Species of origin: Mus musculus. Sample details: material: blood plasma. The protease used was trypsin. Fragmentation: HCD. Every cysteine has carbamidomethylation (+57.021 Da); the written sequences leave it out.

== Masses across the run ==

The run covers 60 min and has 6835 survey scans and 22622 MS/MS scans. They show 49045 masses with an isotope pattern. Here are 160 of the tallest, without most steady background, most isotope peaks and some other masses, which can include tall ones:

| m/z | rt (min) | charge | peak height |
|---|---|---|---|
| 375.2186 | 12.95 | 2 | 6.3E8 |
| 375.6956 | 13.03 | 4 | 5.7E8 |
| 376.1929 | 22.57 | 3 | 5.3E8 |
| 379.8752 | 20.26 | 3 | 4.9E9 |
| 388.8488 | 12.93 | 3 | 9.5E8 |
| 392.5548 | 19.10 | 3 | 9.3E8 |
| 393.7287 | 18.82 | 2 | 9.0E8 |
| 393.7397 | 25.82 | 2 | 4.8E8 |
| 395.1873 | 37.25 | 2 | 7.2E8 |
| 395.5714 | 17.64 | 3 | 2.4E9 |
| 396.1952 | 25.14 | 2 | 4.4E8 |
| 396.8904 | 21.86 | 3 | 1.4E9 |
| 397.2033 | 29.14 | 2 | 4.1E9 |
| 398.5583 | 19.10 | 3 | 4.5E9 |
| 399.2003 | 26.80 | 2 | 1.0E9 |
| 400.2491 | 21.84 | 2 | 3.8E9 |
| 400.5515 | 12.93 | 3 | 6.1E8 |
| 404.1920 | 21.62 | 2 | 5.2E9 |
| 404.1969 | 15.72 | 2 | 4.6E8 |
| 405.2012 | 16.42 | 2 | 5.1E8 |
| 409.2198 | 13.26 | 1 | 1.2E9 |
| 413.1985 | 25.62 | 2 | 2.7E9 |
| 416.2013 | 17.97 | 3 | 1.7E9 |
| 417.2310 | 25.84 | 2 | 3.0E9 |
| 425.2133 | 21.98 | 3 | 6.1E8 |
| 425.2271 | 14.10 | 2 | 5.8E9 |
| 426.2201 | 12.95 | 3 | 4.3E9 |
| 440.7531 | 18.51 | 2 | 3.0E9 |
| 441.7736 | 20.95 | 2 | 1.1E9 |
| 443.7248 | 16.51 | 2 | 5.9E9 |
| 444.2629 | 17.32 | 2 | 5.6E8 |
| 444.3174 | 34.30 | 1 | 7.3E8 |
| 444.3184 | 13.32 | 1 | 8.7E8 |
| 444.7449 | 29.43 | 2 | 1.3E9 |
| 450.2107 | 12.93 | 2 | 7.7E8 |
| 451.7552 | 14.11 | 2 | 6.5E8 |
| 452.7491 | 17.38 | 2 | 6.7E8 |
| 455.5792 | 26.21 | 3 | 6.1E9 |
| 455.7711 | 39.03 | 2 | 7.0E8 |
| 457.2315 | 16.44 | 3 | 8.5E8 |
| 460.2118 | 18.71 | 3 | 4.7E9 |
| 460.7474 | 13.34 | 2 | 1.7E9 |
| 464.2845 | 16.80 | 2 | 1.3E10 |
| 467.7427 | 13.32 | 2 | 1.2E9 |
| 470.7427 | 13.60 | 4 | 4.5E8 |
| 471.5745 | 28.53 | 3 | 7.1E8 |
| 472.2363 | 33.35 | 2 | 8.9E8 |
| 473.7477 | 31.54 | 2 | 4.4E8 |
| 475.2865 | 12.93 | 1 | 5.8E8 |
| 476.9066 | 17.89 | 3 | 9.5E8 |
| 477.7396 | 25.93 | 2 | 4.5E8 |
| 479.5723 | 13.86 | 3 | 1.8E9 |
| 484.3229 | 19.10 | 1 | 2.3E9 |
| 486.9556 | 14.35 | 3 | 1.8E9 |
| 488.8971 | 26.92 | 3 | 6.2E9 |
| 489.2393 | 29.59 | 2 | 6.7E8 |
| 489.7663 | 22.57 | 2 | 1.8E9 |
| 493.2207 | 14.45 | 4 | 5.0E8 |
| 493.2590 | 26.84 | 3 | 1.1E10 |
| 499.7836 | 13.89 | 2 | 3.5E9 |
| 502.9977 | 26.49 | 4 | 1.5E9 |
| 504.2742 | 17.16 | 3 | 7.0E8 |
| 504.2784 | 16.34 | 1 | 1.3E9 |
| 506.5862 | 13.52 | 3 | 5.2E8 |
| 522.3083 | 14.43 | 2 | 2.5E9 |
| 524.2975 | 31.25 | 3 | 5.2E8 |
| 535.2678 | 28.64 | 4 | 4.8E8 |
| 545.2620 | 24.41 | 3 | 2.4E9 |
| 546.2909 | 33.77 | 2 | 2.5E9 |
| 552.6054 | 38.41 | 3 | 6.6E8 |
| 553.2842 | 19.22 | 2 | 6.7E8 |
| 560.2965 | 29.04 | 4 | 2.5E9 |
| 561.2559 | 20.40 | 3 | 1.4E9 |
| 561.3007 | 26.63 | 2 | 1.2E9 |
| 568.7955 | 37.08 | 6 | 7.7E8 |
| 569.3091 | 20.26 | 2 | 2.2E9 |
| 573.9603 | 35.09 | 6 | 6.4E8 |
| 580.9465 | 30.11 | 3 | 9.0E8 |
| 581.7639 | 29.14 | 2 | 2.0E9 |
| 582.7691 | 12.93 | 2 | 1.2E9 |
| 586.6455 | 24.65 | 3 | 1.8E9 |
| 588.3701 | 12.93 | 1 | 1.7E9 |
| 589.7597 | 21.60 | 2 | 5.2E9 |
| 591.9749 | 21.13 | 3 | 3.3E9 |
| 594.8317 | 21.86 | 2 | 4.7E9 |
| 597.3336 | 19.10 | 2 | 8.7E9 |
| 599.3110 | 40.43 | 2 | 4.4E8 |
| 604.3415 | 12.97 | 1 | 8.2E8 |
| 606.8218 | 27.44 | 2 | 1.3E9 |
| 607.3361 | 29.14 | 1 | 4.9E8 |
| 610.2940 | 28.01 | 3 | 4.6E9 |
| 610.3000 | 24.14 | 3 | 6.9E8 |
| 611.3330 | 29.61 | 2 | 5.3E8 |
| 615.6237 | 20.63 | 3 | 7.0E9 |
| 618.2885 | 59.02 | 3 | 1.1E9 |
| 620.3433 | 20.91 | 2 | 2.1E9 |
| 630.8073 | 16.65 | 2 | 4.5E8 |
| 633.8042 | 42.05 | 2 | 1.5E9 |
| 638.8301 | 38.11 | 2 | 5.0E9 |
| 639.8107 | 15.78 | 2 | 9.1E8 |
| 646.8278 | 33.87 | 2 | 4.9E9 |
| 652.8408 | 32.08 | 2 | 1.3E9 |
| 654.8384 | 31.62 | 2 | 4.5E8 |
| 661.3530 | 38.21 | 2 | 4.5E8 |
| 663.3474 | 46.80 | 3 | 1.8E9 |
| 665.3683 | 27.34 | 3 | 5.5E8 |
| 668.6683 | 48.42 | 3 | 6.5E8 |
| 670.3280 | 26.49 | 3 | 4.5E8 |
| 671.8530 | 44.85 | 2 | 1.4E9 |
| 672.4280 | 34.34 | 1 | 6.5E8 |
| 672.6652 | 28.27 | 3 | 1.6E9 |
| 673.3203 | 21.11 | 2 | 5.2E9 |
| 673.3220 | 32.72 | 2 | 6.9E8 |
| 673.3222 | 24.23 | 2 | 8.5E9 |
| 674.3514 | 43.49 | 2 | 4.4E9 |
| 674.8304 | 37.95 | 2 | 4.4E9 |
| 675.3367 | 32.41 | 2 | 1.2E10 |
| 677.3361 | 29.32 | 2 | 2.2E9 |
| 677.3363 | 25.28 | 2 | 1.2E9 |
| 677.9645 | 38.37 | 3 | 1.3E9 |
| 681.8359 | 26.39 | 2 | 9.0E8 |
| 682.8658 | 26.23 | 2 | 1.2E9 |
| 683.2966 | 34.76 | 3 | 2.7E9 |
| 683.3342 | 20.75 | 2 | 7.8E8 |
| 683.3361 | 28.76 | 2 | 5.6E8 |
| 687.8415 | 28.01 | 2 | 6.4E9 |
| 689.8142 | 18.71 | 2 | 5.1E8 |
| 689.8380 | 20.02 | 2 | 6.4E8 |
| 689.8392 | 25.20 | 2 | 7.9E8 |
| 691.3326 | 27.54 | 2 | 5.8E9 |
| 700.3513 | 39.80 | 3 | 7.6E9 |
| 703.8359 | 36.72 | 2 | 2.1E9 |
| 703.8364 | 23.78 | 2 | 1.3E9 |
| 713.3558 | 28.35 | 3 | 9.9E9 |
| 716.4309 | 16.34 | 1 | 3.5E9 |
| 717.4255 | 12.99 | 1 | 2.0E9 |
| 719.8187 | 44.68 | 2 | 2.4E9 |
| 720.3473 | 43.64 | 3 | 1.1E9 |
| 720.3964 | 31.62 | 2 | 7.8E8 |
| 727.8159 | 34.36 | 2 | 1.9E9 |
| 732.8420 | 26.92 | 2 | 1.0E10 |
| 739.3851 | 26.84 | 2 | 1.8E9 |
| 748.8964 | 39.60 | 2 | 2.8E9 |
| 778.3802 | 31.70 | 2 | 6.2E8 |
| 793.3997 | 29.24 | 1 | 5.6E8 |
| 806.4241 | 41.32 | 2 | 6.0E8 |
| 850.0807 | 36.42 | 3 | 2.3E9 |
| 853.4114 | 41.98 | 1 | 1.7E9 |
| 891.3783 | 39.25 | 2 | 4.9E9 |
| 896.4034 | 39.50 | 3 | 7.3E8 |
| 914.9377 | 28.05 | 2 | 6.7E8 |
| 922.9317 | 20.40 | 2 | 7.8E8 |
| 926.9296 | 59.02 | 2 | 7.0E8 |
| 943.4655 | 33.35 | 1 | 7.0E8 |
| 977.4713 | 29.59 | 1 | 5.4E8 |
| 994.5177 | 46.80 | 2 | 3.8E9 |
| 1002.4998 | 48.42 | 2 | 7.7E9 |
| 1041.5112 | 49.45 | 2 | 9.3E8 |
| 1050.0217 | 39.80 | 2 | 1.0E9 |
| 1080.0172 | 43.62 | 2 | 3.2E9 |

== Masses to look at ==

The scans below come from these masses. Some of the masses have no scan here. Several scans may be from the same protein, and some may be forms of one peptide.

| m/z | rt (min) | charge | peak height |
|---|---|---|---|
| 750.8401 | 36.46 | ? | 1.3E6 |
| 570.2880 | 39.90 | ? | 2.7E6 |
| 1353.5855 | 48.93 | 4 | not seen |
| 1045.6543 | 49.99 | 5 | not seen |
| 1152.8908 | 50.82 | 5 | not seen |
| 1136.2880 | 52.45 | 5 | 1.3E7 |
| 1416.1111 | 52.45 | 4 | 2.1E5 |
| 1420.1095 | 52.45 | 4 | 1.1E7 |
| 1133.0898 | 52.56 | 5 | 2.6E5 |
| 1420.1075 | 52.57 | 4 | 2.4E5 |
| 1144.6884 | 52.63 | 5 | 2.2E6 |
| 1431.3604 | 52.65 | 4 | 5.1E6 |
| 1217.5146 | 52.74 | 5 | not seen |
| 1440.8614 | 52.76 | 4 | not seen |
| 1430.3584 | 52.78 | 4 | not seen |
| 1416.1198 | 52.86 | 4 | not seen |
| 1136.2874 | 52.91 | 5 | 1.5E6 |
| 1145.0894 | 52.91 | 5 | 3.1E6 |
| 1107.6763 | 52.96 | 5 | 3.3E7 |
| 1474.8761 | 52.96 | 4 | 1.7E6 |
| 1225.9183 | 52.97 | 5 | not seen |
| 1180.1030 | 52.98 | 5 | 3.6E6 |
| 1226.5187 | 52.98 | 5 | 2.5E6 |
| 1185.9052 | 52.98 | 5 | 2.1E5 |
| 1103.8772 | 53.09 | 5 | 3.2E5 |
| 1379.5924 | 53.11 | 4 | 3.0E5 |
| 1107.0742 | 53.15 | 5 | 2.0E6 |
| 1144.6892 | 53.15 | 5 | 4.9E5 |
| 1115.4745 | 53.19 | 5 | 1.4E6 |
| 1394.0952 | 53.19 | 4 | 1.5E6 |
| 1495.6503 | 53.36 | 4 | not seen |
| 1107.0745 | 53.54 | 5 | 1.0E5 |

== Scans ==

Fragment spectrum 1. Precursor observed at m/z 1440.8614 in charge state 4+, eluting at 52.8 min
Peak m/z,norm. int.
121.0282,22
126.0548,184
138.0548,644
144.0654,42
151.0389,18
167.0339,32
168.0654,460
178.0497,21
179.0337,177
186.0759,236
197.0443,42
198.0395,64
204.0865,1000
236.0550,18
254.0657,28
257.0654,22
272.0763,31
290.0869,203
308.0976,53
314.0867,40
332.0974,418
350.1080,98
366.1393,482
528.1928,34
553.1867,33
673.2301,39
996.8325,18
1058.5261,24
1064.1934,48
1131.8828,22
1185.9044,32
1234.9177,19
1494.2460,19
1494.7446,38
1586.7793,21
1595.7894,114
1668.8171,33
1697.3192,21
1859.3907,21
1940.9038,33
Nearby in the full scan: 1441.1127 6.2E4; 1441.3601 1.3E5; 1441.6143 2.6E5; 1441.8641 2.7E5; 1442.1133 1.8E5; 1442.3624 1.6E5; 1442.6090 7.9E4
Possible peptides: no peptide assigned

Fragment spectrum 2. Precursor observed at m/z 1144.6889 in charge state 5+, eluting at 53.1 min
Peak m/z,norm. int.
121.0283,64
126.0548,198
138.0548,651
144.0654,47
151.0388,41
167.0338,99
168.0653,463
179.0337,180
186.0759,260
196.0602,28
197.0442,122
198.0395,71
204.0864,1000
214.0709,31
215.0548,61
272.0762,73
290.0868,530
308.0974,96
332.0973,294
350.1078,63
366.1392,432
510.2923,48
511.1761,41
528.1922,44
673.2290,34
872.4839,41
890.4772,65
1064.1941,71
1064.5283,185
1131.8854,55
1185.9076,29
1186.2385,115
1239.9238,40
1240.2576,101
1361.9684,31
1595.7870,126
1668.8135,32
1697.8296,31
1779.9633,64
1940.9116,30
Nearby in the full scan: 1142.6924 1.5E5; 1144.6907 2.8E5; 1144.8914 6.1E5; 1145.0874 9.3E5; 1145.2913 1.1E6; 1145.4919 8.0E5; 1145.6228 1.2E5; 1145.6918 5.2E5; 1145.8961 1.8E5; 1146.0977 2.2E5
Possible peptides: not identified

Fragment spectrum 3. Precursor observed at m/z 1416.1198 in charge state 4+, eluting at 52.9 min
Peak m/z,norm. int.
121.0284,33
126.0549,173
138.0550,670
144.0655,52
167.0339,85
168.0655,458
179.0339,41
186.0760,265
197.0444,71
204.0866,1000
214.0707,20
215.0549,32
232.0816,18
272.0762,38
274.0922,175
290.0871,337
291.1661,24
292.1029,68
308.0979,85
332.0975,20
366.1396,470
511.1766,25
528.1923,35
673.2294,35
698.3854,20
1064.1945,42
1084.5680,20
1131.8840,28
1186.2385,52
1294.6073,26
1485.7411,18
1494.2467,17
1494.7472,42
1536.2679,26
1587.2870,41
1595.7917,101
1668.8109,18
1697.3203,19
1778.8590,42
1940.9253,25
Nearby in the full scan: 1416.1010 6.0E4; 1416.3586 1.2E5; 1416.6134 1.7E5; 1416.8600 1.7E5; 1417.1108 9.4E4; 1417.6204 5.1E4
Possible peptides: no confident match

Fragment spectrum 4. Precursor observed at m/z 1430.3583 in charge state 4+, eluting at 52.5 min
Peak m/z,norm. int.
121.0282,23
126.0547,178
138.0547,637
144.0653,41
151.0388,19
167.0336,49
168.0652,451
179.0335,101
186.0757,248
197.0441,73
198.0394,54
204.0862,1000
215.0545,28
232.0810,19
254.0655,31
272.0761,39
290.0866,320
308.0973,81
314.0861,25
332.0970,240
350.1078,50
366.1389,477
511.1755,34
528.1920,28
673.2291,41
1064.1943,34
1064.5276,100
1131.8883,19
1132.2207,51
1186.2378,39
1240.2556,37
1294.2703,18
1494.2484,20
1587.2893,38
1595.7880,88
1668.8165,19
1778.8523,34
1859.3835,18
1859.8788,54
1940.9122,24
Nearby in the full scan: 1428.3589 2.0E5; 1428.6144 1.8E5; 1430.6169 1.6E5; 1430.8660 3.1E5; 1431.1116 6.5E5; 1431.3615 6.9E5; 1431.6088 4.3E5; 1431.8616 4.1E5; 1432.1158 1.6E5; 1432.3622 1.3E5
Possible peptides: unassigned

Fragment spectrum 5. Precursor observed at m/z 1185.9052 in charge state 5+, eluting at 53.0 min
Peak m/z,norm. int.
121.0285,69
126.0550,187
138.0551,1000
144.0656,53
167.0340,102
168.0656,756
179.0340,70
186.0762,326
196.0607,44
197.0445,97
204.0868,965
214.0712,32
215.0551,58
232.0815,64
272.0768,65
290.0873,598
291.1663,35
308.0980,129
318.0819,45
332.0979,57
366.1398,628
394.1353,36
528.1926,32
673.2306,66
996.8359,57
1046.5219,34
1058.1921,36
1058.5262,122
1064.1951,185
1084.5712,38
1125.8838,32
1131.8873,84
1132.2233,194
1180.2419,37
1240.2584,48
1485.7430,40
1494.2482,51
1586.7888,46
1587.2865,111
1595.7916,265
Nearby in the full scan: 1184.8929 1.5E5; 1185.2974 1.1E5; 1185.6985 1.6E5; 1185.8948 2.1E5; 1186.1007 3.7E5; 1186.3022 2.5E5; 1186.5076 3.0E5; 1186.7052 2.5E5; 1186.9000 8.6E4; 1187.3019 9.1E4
Possible peptides: none found

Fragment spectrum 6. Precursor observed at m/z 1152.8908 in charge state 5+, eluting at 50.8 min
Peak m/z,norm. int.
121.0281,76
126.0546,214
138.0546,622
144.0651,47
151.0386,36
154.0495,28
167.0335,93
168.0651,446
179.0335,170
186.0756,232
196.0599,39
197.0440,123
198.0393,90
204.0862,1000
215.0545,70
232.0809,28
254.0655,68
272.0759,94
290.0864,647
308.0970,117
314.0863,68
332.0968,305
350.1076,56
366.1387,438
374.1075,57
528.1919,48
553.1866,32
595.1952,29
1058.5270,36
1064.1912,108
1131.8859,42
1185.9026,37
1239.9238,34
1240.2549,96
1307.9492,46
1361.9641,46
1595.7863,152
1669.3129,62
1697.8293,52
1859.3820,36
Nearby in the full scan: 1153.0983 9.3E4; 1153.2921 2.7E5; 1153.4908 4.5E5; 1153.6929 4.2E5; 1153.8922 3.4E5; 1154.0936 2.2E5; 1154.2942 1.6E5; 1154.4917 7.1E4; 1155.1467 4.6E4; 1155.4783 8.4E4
Possible peptides: no peptide assigned

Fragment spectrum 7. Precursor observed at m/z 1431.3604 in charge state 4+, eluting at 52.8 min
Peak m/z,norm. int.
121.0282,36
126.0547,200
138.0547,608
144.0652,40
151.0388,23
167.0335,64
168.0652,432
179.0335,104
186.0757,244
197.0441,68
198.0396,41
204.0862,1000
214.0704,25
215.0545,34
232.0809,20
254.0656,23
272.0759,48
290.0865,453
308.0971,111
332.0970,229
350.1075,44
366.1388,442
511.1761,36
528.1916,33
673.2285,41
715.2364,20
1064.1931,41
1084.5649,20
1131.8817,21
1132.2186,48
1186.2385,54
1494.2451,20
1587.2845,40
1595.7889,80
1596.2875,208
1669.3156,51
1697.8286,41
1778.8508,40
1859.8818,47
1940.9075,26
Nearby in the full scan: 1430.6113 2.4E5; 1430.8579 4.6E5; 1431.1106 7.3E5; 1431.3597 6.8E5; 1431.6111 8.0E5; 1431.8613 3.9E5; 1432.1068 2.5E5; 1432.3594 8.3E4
Possible peptides: not identified

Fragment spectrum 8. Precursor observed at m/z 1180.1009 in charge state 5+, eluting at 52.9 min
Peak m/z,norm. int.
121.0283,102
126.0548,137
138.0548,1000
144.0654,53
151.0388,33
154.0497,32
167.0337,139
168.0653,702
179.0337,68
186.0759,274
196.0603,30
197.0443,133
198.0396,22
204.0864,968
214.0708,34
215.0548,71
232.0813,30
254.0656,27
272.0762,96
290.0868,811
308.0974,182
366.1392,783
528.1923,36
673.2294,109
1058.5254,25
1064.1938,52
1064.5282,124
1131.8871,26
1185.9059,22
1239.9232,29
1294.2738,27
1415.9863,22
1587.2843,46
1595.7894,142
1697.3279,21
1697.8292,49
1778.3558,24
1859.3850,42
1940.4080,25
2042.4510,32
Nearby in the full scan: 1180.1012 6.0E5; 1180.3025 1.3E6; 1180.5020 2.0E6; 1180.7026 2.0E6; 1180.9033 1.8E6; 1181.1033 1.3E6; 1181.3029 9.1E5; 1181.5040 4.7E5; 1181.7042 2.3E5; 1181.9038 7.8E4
Possible peptides: no peptide assigned

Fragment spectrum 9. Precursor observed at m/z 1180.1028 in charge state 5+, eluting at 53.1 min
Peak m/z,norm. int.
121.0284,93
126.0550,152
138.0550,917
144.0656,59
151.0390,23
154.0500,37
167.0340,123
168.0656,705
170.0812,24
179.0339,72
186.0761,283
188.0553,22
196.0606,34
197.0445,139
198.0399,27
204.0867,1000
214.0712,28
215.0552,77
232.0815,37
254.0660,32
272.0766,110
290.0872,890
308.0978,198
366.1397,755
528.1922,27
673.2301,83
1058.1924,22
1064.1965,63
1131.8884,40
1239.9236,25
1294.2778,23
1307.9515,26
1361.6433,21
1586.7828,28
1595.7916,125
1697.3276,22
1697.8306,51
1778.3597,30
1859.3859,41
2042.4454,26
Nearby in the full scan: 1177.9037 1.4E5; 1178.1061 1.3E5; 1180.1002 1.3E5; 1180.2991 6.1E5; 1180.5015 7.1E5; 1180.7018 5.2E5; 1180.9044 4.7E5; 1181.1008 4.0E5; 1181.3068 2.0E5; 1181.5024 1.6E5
Possible peptides: unassigned

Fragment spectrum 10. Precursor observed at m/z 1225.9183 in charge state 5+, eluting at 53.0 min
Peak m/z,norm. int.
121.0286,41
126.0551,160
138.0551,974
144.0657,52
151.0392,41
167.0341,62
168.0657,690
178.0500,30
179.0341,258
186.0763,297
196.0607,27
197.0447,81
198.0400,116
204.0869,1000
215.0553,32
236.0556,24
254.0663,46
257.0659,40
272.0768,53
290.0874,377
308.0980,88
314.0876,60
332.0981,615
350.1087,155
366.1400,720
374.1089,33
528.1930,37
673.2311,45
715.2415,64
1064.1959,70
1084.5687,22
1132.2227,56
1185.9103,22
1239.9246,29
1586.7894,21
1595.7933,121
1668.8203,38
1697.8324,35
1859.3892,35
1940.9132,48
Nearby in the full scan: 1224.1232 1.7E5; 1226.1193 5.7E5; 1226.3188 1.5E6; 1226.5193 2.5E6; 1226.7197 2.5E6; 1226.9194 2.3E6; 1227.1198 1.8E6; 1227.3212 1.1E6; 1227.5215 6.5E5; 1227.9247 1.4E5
Possible peptides: unidentified

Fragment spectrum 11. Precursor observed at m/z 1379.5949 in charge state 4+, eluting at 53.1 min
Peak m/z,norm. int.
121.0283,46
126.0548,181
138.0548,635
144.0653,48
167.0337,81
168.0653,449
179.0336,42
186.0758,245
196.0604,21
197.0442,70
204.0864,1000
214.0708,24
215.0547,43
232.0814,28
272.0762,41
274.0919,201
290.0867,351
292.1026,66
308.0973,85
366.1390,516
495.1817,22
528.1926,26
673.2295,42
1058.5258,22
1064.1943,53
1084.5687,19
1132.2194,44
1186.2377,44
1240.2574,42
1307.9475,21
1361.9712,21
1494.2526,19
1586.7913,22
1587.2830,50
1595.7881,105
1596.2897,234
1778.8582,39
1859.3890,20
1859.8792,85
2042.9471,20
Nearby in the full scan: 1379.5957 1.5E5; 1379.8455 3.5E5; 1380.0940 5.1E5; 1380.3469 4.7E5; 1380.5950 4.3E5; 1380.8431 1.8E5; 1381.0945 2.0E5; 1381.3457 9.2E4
Possible peptides: no confident match

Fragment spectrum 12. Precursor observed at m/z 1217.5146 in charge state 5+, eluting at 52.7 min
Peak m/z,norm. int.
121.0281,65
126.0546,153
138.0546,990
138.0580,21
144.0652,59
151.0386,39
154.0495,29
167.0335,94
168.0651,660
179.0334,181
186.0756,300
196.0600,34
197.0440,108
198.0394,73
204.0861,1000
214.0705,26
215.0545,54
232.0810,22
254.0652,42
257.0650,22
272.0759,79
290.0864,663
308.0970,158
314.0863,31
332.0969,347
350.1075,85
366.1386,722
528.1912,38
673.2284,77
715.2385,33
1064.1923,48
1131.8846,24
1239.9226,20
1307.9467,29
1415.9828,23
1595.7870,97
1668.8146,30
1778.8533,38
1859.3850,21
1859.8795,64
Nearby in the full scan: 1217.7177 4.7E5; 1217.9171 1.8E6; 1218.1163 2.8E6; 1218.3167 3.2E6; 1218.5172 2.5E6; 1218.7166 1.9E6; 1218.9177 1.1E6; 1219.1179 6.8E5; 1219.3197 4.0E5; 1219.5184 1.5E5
Possible peptides: none found

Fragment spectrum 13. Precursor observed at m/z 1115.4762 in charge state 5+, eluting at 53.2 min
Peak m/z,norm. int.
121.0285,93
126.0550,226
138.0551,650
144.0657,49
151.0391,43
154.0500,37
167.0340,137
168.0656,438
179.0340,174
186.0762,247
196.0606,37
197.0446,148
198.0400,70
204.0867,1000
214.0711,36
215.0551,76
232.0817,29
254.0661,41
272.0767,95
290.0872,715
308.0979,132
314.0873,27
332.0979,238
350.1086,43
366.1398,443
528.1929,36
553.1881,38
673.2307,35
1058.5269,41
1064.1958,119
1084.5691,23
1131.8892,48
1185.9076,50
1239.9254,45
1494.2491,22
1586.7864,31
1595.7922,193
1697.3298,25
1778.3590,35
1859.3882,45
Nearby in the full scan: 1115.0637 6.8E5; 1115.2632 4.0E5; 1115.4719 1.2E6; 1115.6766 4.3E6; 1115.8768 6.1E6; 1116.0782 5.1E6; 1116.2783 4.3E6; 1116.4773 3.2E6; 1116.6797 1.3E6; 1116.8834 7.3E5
Possible peptides: unidentified

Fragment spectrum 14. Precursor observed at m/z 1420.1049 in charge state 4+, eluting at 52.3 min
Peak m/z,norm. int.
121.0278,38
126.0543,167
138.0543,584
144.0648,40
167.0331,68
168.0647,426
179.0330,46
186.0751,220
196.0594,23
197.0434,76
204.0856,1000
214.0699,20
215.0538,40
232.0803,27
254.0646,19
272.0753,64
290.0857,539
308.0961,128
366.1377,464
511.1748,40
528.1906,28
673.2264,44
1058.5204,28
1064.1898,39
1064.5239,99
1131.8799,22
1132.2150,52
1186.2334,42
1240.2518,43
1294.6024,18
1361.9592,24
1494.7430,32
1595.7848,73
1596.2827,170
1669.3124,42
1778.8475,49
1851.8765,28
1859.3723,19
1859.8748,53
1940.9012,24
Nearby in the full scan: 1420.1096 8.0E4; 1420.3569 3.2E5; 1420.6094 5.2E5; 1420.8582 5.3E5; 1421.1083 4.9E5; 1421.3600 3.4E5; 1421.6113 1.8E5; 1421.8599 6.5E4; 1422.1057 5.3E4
Possible peptides: none found

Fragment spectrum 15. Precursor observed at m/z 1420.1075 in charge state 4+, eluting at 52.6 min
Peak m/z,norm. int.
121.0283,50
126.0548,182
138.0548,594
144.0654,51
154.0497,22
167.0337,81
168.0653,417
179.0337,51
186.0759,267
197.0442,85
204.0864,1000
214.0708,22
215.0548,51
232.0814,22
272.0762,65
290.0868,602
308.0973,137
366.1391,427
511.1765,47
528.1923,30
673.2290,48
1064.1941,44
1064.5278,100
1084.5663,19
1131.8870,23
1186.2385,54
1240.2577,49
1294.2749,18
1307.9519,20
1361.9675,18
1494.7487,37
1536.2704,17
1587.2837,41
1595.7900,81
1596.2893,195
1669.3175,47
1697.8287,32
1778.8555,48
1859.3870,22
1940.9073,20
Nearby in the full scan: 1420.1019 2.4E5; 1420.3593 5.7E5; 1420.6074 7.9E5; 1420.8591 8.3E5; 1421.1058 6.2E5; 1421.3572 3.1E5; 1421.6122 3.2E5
Possible peptides: not identified

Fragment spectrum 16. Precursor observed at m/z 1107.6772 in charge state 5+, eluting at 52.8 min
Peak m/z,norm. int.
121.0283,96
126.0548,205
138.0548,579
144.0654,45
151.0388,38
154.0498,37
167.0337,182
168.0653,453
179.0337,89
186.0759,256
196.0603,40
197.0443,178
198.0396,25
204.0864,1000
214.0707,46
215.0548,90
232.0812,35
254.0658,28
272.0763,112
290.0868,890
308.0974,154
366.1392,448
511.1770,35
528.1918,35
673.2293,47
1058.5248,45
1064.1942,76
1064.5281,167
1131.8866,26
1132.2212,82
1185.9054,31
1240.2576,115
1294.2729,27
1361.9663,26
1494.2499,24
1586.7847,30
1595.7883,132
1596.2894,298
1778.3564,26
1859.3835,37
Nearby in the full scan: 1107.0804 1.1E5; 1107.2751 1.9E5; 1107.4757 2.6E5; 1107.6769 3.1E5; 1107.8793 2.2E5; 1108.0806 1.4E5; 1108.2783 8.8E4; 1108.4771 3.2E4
Possible peptides: unidentified

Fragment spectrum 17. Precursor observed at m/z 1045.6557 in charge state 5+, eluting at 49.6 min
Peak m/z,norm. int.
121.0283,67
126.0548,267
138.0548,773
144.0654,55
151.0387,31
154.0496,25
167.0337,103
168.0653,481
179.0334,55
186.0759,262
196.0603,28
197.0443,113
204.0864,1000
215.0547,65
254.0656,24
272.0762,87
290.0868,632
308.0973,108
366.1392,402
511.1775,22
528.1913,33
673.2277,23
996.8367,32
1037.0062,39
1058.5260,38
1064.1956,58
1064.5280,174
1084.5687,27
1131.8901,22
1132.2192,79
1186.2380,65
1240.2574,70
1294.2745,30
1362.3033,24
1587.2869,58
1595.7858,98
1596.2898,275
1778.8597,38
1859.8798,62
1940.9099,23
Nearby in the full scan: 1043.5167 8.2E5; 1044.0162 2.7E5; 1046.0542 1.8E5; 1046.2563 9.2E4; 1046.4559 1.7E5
Possible peptides: no confident match

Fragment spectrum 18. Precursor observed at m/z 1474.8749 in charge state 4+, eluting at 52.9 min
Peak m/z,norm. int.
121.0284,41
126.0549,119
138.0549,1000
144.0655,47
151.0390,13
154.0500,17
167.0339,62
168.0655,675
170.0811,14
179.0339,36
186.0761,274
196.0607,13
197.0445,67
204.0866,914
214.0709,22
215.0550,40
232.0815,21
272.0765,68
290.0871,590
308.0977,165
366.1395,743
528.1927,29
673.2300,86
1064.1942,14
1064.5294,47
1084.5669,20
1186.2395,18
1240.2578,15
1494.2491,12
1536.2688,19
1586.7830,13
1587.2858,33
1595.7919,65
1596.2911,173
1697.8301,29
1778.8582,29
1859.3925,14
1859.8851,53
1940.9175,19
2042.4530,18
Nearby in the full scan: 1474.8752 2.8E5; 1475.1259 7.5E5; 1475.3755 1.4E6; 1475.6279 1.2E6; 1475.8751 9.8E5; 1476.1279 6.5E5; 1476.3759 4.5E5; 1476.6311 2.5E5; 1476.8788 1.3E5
Possible peptides: unknown

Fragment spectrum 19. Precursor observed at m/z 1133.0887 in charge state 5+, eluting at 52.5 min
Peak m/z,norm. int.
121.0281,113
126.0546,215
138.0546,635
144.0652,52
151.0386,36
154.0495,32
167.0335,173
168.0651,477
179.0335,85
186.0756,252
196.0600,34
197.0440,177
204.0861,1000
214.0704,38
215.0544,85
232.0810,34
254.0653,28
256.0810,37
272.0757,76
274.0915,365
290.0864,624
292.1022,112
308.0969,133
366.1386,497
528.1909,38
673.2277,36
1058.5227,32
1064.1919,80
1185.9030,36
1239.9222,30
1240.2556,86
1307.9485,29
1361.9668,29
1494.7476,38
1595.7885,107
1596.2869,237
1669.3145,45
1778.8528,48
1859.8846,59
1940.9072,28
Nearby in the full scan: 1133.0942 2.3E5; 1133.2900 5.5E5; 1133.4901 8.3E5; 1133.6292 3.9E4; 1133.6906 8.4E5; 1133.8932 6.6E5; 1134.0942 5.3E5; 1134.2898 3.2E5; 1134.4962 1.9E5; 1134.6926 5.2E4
Possible peptides: unknown

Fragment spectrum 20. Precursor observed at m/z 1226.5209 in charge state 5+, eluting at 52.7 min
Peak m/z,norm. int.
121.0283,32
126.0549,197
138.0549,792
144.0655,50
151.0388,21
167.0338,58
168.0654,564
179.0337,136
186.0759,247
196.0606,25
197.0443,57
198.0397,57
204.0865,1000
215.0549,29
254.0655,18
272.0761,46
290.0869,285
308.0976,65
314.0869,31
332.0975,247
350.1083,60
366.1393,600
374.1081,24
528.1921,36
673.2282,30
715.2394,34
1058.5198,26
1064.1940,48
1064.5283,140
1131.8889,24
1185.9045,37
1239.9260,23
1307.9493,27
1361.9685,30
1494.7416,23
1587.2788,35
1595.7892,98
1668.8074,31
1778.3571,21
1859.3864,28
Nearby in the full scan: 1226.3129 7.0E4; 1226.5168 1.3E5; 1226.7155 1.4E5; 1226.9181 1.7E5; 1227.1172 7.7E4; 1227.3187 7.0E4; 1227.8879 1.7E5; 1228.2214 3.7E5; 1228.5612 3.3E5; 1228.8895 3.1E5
Possible peptides: none found

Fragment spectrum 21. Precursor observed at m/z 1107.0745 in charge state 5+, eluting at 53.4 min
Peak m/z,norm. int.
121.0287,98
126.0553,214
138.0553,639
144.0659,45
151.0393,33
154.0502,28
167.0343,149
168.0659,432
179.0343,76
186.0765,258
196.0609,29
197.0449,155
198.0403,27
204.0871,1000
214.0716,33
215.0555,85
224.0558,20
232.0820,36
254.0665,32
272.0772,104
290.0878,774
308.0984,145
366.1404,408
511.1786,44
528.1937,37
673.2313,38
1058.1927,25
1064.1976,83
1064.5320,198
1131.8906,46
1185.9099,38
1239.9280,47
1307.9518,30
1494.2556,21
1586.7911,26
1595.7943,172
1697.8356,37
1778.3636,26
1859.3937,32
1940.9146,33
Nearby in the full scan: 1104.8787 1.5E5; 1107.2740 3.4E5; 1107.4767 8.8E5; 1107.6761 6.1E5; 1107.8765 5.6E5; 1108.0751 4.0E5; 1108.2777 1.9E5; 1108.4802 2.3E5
Possible peptides: unidentified

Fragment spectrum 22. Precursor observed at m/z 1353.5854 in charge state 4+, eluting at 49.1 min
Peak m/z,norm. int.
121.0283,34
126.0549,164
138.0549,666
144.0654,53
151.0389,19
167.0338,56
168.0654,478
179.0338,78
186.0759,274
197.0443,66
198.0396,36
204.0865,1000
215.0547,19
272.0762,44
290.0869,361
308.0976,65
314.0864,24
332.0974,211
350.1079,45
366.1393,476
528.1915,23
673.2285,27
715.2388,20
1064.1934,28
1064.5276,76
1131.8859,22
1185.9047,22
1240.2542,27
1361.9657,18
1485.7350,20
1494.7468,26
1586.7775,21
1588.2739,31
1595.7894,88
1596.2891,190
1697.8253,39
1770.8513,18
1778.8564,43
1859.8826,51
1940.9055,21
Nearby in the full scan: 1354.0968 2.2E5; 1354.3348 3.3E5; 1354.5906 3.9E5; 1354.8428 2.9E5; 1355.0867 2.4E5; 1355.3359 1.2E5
Possible peptides: no confident match

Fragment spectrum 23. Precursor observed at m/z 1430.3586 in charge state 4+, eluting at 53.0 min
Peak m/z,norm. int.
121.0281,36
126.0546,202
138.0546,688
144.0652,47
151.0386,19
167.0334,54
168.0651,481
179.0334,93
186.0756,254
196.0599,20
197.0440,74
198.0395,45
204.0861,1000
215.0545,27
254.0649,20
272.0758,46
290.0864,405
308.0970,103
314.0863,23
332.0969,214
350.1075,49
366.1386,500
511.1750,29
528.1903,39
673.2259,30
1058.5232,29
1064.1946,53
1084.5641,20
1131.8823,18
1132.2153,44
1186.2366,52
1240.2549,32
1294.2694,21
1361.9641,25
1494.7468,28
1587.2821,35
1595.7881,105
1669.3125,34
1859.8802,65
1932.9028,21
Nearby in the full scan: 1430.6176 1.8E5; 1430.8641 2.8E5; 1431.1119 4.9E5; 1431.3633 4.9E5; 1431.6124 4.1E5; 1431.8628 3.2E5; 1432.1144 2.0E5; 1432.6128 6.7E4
Possible peptides: no reliable match

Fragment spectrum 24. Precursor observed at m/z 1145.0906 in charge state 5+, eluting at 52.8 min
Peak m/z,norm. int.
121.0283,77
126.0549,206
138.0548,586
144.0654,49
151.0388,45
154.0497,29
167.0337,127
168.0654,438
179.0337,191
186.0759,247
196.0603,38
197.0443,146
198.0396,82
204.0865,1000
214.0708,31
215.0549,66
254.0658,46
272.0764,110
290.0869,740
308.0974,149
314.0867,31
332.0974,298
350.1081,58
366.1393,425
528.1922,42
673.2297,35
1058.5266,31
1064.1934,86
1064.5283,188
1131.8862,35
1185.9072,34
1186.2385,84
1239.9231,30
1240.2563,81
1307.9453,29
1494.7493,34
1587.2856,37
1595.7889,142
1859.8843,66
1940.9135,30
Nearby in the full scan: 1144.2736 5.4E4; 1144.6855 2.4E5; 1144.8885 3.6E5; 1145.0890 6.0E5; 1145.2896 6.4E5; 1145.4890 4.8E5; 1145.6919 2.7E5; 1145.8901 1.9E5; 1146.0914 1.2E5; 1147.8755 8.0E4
Possible peptides: unidentified

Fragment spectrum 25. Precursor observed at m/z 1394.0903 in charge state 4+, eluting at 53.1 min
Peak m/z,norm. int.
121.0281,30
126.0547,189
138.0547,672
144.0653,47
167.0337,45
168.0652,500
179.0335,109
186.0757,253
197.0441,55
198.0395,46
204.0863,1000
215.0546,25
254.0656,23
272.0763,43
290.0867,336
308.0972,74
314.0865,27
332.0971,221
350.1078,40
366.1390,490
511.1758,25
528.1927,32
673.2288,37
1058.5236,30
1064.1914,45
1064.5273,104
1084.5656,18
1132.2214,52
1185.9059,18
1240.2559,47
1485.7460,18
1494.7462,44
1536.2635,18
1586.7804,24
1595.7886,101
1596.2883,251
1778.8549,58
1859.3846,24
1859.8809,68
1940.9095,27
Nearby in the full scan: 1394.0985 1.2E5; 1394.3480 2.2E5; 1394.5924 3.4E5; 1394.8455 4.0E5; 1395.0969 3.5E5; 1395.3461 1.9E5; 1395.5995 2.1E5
Possible peptides: unknown

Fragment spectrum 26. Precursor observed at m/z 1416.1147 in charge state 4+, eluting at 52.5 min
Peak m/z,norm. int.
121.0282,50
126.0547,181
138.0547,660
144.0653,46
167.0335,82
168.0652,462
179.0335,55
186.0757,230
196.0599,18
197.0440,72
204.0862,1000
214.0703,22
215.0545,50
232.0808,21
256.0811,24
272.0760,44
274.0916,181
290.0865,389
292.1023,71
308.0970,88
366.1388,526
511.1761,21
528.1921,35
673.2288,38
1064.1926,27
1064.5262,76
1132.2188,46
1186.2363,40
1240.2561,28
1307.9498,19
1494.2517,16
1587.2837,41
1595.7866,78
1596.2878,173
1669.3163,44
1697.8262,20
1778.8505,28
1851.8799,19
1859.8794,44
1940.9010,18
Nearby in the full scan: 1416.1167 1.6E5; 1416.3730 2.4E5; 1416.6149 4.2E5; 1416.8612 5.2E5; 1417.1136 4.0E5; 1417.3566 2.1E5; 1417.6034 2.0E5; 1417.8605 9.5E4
Possible peptides: unidentified

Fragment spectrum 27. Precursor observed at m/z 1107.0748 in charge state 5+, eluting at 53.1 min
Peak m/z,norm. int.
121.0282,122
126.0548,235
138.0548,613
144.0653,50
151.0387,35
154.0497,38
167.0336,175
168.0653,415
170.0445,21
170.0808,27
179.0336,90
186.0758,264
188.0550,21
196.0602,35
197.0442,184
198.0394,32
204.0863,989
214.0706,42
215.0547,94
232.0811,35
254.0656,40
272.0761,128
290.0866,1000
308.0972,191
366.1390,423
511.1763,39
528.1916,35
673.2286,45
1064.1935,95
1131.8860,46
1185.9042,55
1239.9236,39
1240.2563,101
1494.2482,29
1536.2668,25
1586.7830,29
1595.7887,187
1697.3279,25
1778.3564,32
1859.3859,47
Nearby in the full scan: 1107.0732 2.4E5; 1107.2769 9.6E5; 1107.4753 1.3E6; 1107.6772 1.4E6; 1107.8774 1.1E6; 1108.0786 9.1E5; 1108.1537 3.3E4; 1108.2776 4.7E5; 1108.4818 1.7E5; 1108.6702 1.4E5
Possible peptides: unknown

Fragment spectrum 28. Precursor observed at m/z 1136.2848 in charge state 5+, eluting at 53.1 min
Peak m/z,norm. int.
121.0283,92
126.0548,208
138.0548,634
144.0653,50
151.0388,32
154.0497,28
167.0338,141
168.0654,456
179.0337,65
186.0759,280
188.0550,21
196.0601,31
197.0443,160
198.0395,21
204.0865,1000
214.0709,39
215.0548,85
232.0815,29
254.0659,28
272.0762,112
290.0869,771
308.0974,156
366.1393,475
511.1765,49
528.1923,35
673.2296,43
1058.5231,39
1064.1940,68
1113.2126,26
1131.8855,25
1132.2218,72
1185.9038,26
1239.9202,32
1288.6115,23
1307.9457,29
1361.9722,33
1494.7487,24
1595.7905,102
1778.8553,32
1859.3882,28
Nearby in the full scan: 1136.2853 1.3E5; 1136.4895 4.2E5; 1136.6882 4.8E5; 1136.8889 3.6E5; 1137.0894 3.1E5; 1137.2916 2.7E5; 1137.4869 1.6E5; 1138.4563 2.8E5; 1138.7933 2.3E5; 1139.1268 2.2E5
Possible peptides: no confident match

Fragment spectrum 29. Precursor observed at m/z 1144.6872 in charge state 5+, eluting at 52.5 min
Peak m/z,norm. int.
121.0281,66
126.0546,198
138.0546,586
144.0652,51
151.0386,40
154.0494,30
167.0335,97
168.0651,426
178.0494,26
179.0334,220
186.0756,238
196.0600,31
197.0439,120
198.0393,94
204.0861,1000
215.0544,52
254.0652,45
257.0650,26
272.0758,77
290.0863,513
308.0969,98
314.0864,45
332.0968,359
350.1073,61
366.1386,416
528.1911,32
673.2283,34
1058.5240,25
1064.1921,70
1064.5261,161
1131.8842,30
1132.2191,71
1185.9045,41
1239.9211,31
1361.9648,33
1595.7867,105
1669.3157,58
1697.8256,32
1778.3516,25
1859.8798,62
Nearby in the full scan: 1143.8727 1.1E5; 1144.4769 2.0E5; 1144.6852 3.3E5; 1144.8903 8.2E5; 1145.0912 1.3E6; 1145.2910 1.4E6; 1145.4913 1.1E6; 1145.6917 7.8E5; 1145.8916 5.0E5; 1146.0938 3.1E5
Possible peptides: no peptide assigned

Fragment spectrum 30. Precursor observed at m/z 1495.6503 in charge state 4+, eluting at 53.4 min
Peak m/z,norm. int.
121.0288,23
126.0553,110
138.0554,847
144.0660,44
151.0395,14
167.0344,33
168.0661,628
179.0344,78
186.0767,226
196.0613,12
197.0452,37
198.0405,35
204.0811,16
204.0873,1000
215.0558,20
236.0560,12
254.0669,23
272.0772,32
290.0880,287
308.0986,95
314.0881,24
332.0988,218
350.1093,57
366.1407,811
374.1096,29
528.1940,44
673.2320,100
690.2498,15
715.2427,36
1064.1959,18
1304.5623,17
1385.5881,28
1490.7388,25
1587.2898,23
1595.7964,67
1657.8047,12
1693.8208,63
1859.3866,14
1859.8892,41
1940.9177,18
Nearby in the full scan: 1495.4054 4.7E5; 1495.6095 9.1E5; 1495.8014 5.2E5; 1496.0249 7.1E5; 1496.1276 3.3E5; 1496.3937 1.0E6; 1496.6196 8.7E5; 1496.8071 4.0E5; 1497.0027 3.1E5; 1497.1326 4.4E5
Possible peptides: no confident match

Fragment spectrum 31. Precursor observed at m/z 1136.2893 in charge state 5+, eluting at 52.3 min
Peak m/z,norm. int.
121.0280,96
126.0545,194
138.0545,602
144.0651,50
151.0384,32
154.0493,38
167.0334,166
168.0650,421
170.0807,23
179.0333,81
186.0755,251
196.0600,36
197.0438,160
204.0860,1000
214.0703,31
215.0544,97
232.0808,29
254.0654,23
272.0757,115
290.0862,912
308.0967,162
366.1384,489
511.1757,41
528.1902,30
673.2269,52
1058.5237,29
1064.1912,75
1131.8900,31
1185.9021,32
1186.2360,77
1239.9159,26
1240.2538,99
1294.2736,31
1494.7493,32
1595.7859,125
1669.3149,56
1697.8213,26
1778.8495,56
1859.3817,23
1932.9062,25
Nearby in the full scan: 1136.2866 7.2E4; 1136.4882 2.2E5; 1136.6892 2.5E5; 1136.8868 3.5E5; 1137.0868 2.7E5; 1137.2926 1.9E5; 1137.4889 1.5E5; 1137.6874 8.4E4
Possible peptides: no peptide assigned

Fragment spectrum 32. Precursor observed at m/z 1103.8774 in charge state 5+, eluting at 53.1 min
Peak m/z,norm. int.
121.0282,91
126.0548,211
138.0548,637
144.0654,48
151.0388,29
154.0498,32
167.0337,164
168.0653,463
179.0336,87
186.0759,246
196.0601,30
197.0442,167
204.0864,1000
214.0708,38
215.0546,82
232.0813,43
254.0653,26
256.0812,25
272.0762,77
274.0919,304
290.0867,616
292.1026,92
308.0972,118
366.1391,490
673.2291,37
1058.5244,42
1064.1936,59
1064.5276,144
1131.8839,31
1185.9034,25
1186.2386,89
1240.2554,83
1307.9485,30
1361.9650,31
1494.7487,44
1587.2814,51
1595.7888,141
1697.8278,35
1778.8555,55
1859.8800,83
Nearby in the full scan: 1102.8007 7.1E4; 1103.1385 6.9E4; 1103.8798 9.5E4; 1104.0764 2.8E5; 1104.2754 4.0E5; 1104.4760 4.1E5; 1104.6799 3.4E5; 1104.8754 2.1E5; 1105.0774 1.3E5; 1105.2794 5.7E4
Possible peptides: unassigned

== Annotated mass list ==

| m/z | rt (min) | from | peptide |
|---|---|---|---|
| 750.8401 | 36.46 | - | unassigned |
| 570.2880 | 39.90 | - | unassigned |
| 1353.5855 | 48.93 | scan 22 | unassigned |
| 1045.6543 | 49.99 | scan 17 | unassigned |
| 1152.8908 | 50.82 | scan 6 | unassigned |
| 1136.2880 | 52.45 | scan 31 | unassigned |
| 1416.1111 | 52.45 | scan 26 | unassigned |
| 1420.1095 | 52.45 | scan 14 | unassigned |
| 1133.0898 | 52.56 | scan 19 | unassigned |
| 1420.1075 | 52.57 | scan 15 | unassigned |
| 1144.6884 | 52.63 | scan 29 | unassigned |
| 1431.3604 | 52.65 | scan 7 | unassigned |
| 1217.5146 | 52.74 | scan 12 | unassigned |
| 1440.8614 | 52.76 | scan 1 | unassigned |
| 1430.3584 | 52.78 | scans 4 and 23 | unassigned |
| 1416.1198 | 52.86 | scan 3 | unassigned |
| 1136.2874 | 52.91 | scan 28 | unassigned |
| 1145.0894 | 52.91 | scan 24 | unassigned |
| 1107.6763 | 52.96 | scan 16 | unassigned |
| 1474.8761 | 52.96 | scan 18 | unassigned |
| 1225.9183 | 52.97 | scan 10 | unassigned |
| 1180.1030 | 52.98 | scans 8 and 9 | unassigned |
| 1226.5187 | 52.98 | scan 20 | unassigned |
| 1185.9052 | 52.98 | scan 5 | unassigned |
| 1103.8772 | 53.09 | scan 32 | unassigned |
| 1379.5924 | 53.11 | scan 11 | unassigned |
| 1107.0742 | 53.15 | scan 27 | unassigned |
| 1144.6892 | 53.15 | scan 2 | unassigned |
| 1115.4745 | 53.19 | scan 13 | unassigned |
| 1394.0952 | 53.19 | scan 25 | unassigned |
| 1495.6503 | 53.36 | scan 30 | unassigned |
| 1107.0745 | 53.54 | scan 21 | unassigned |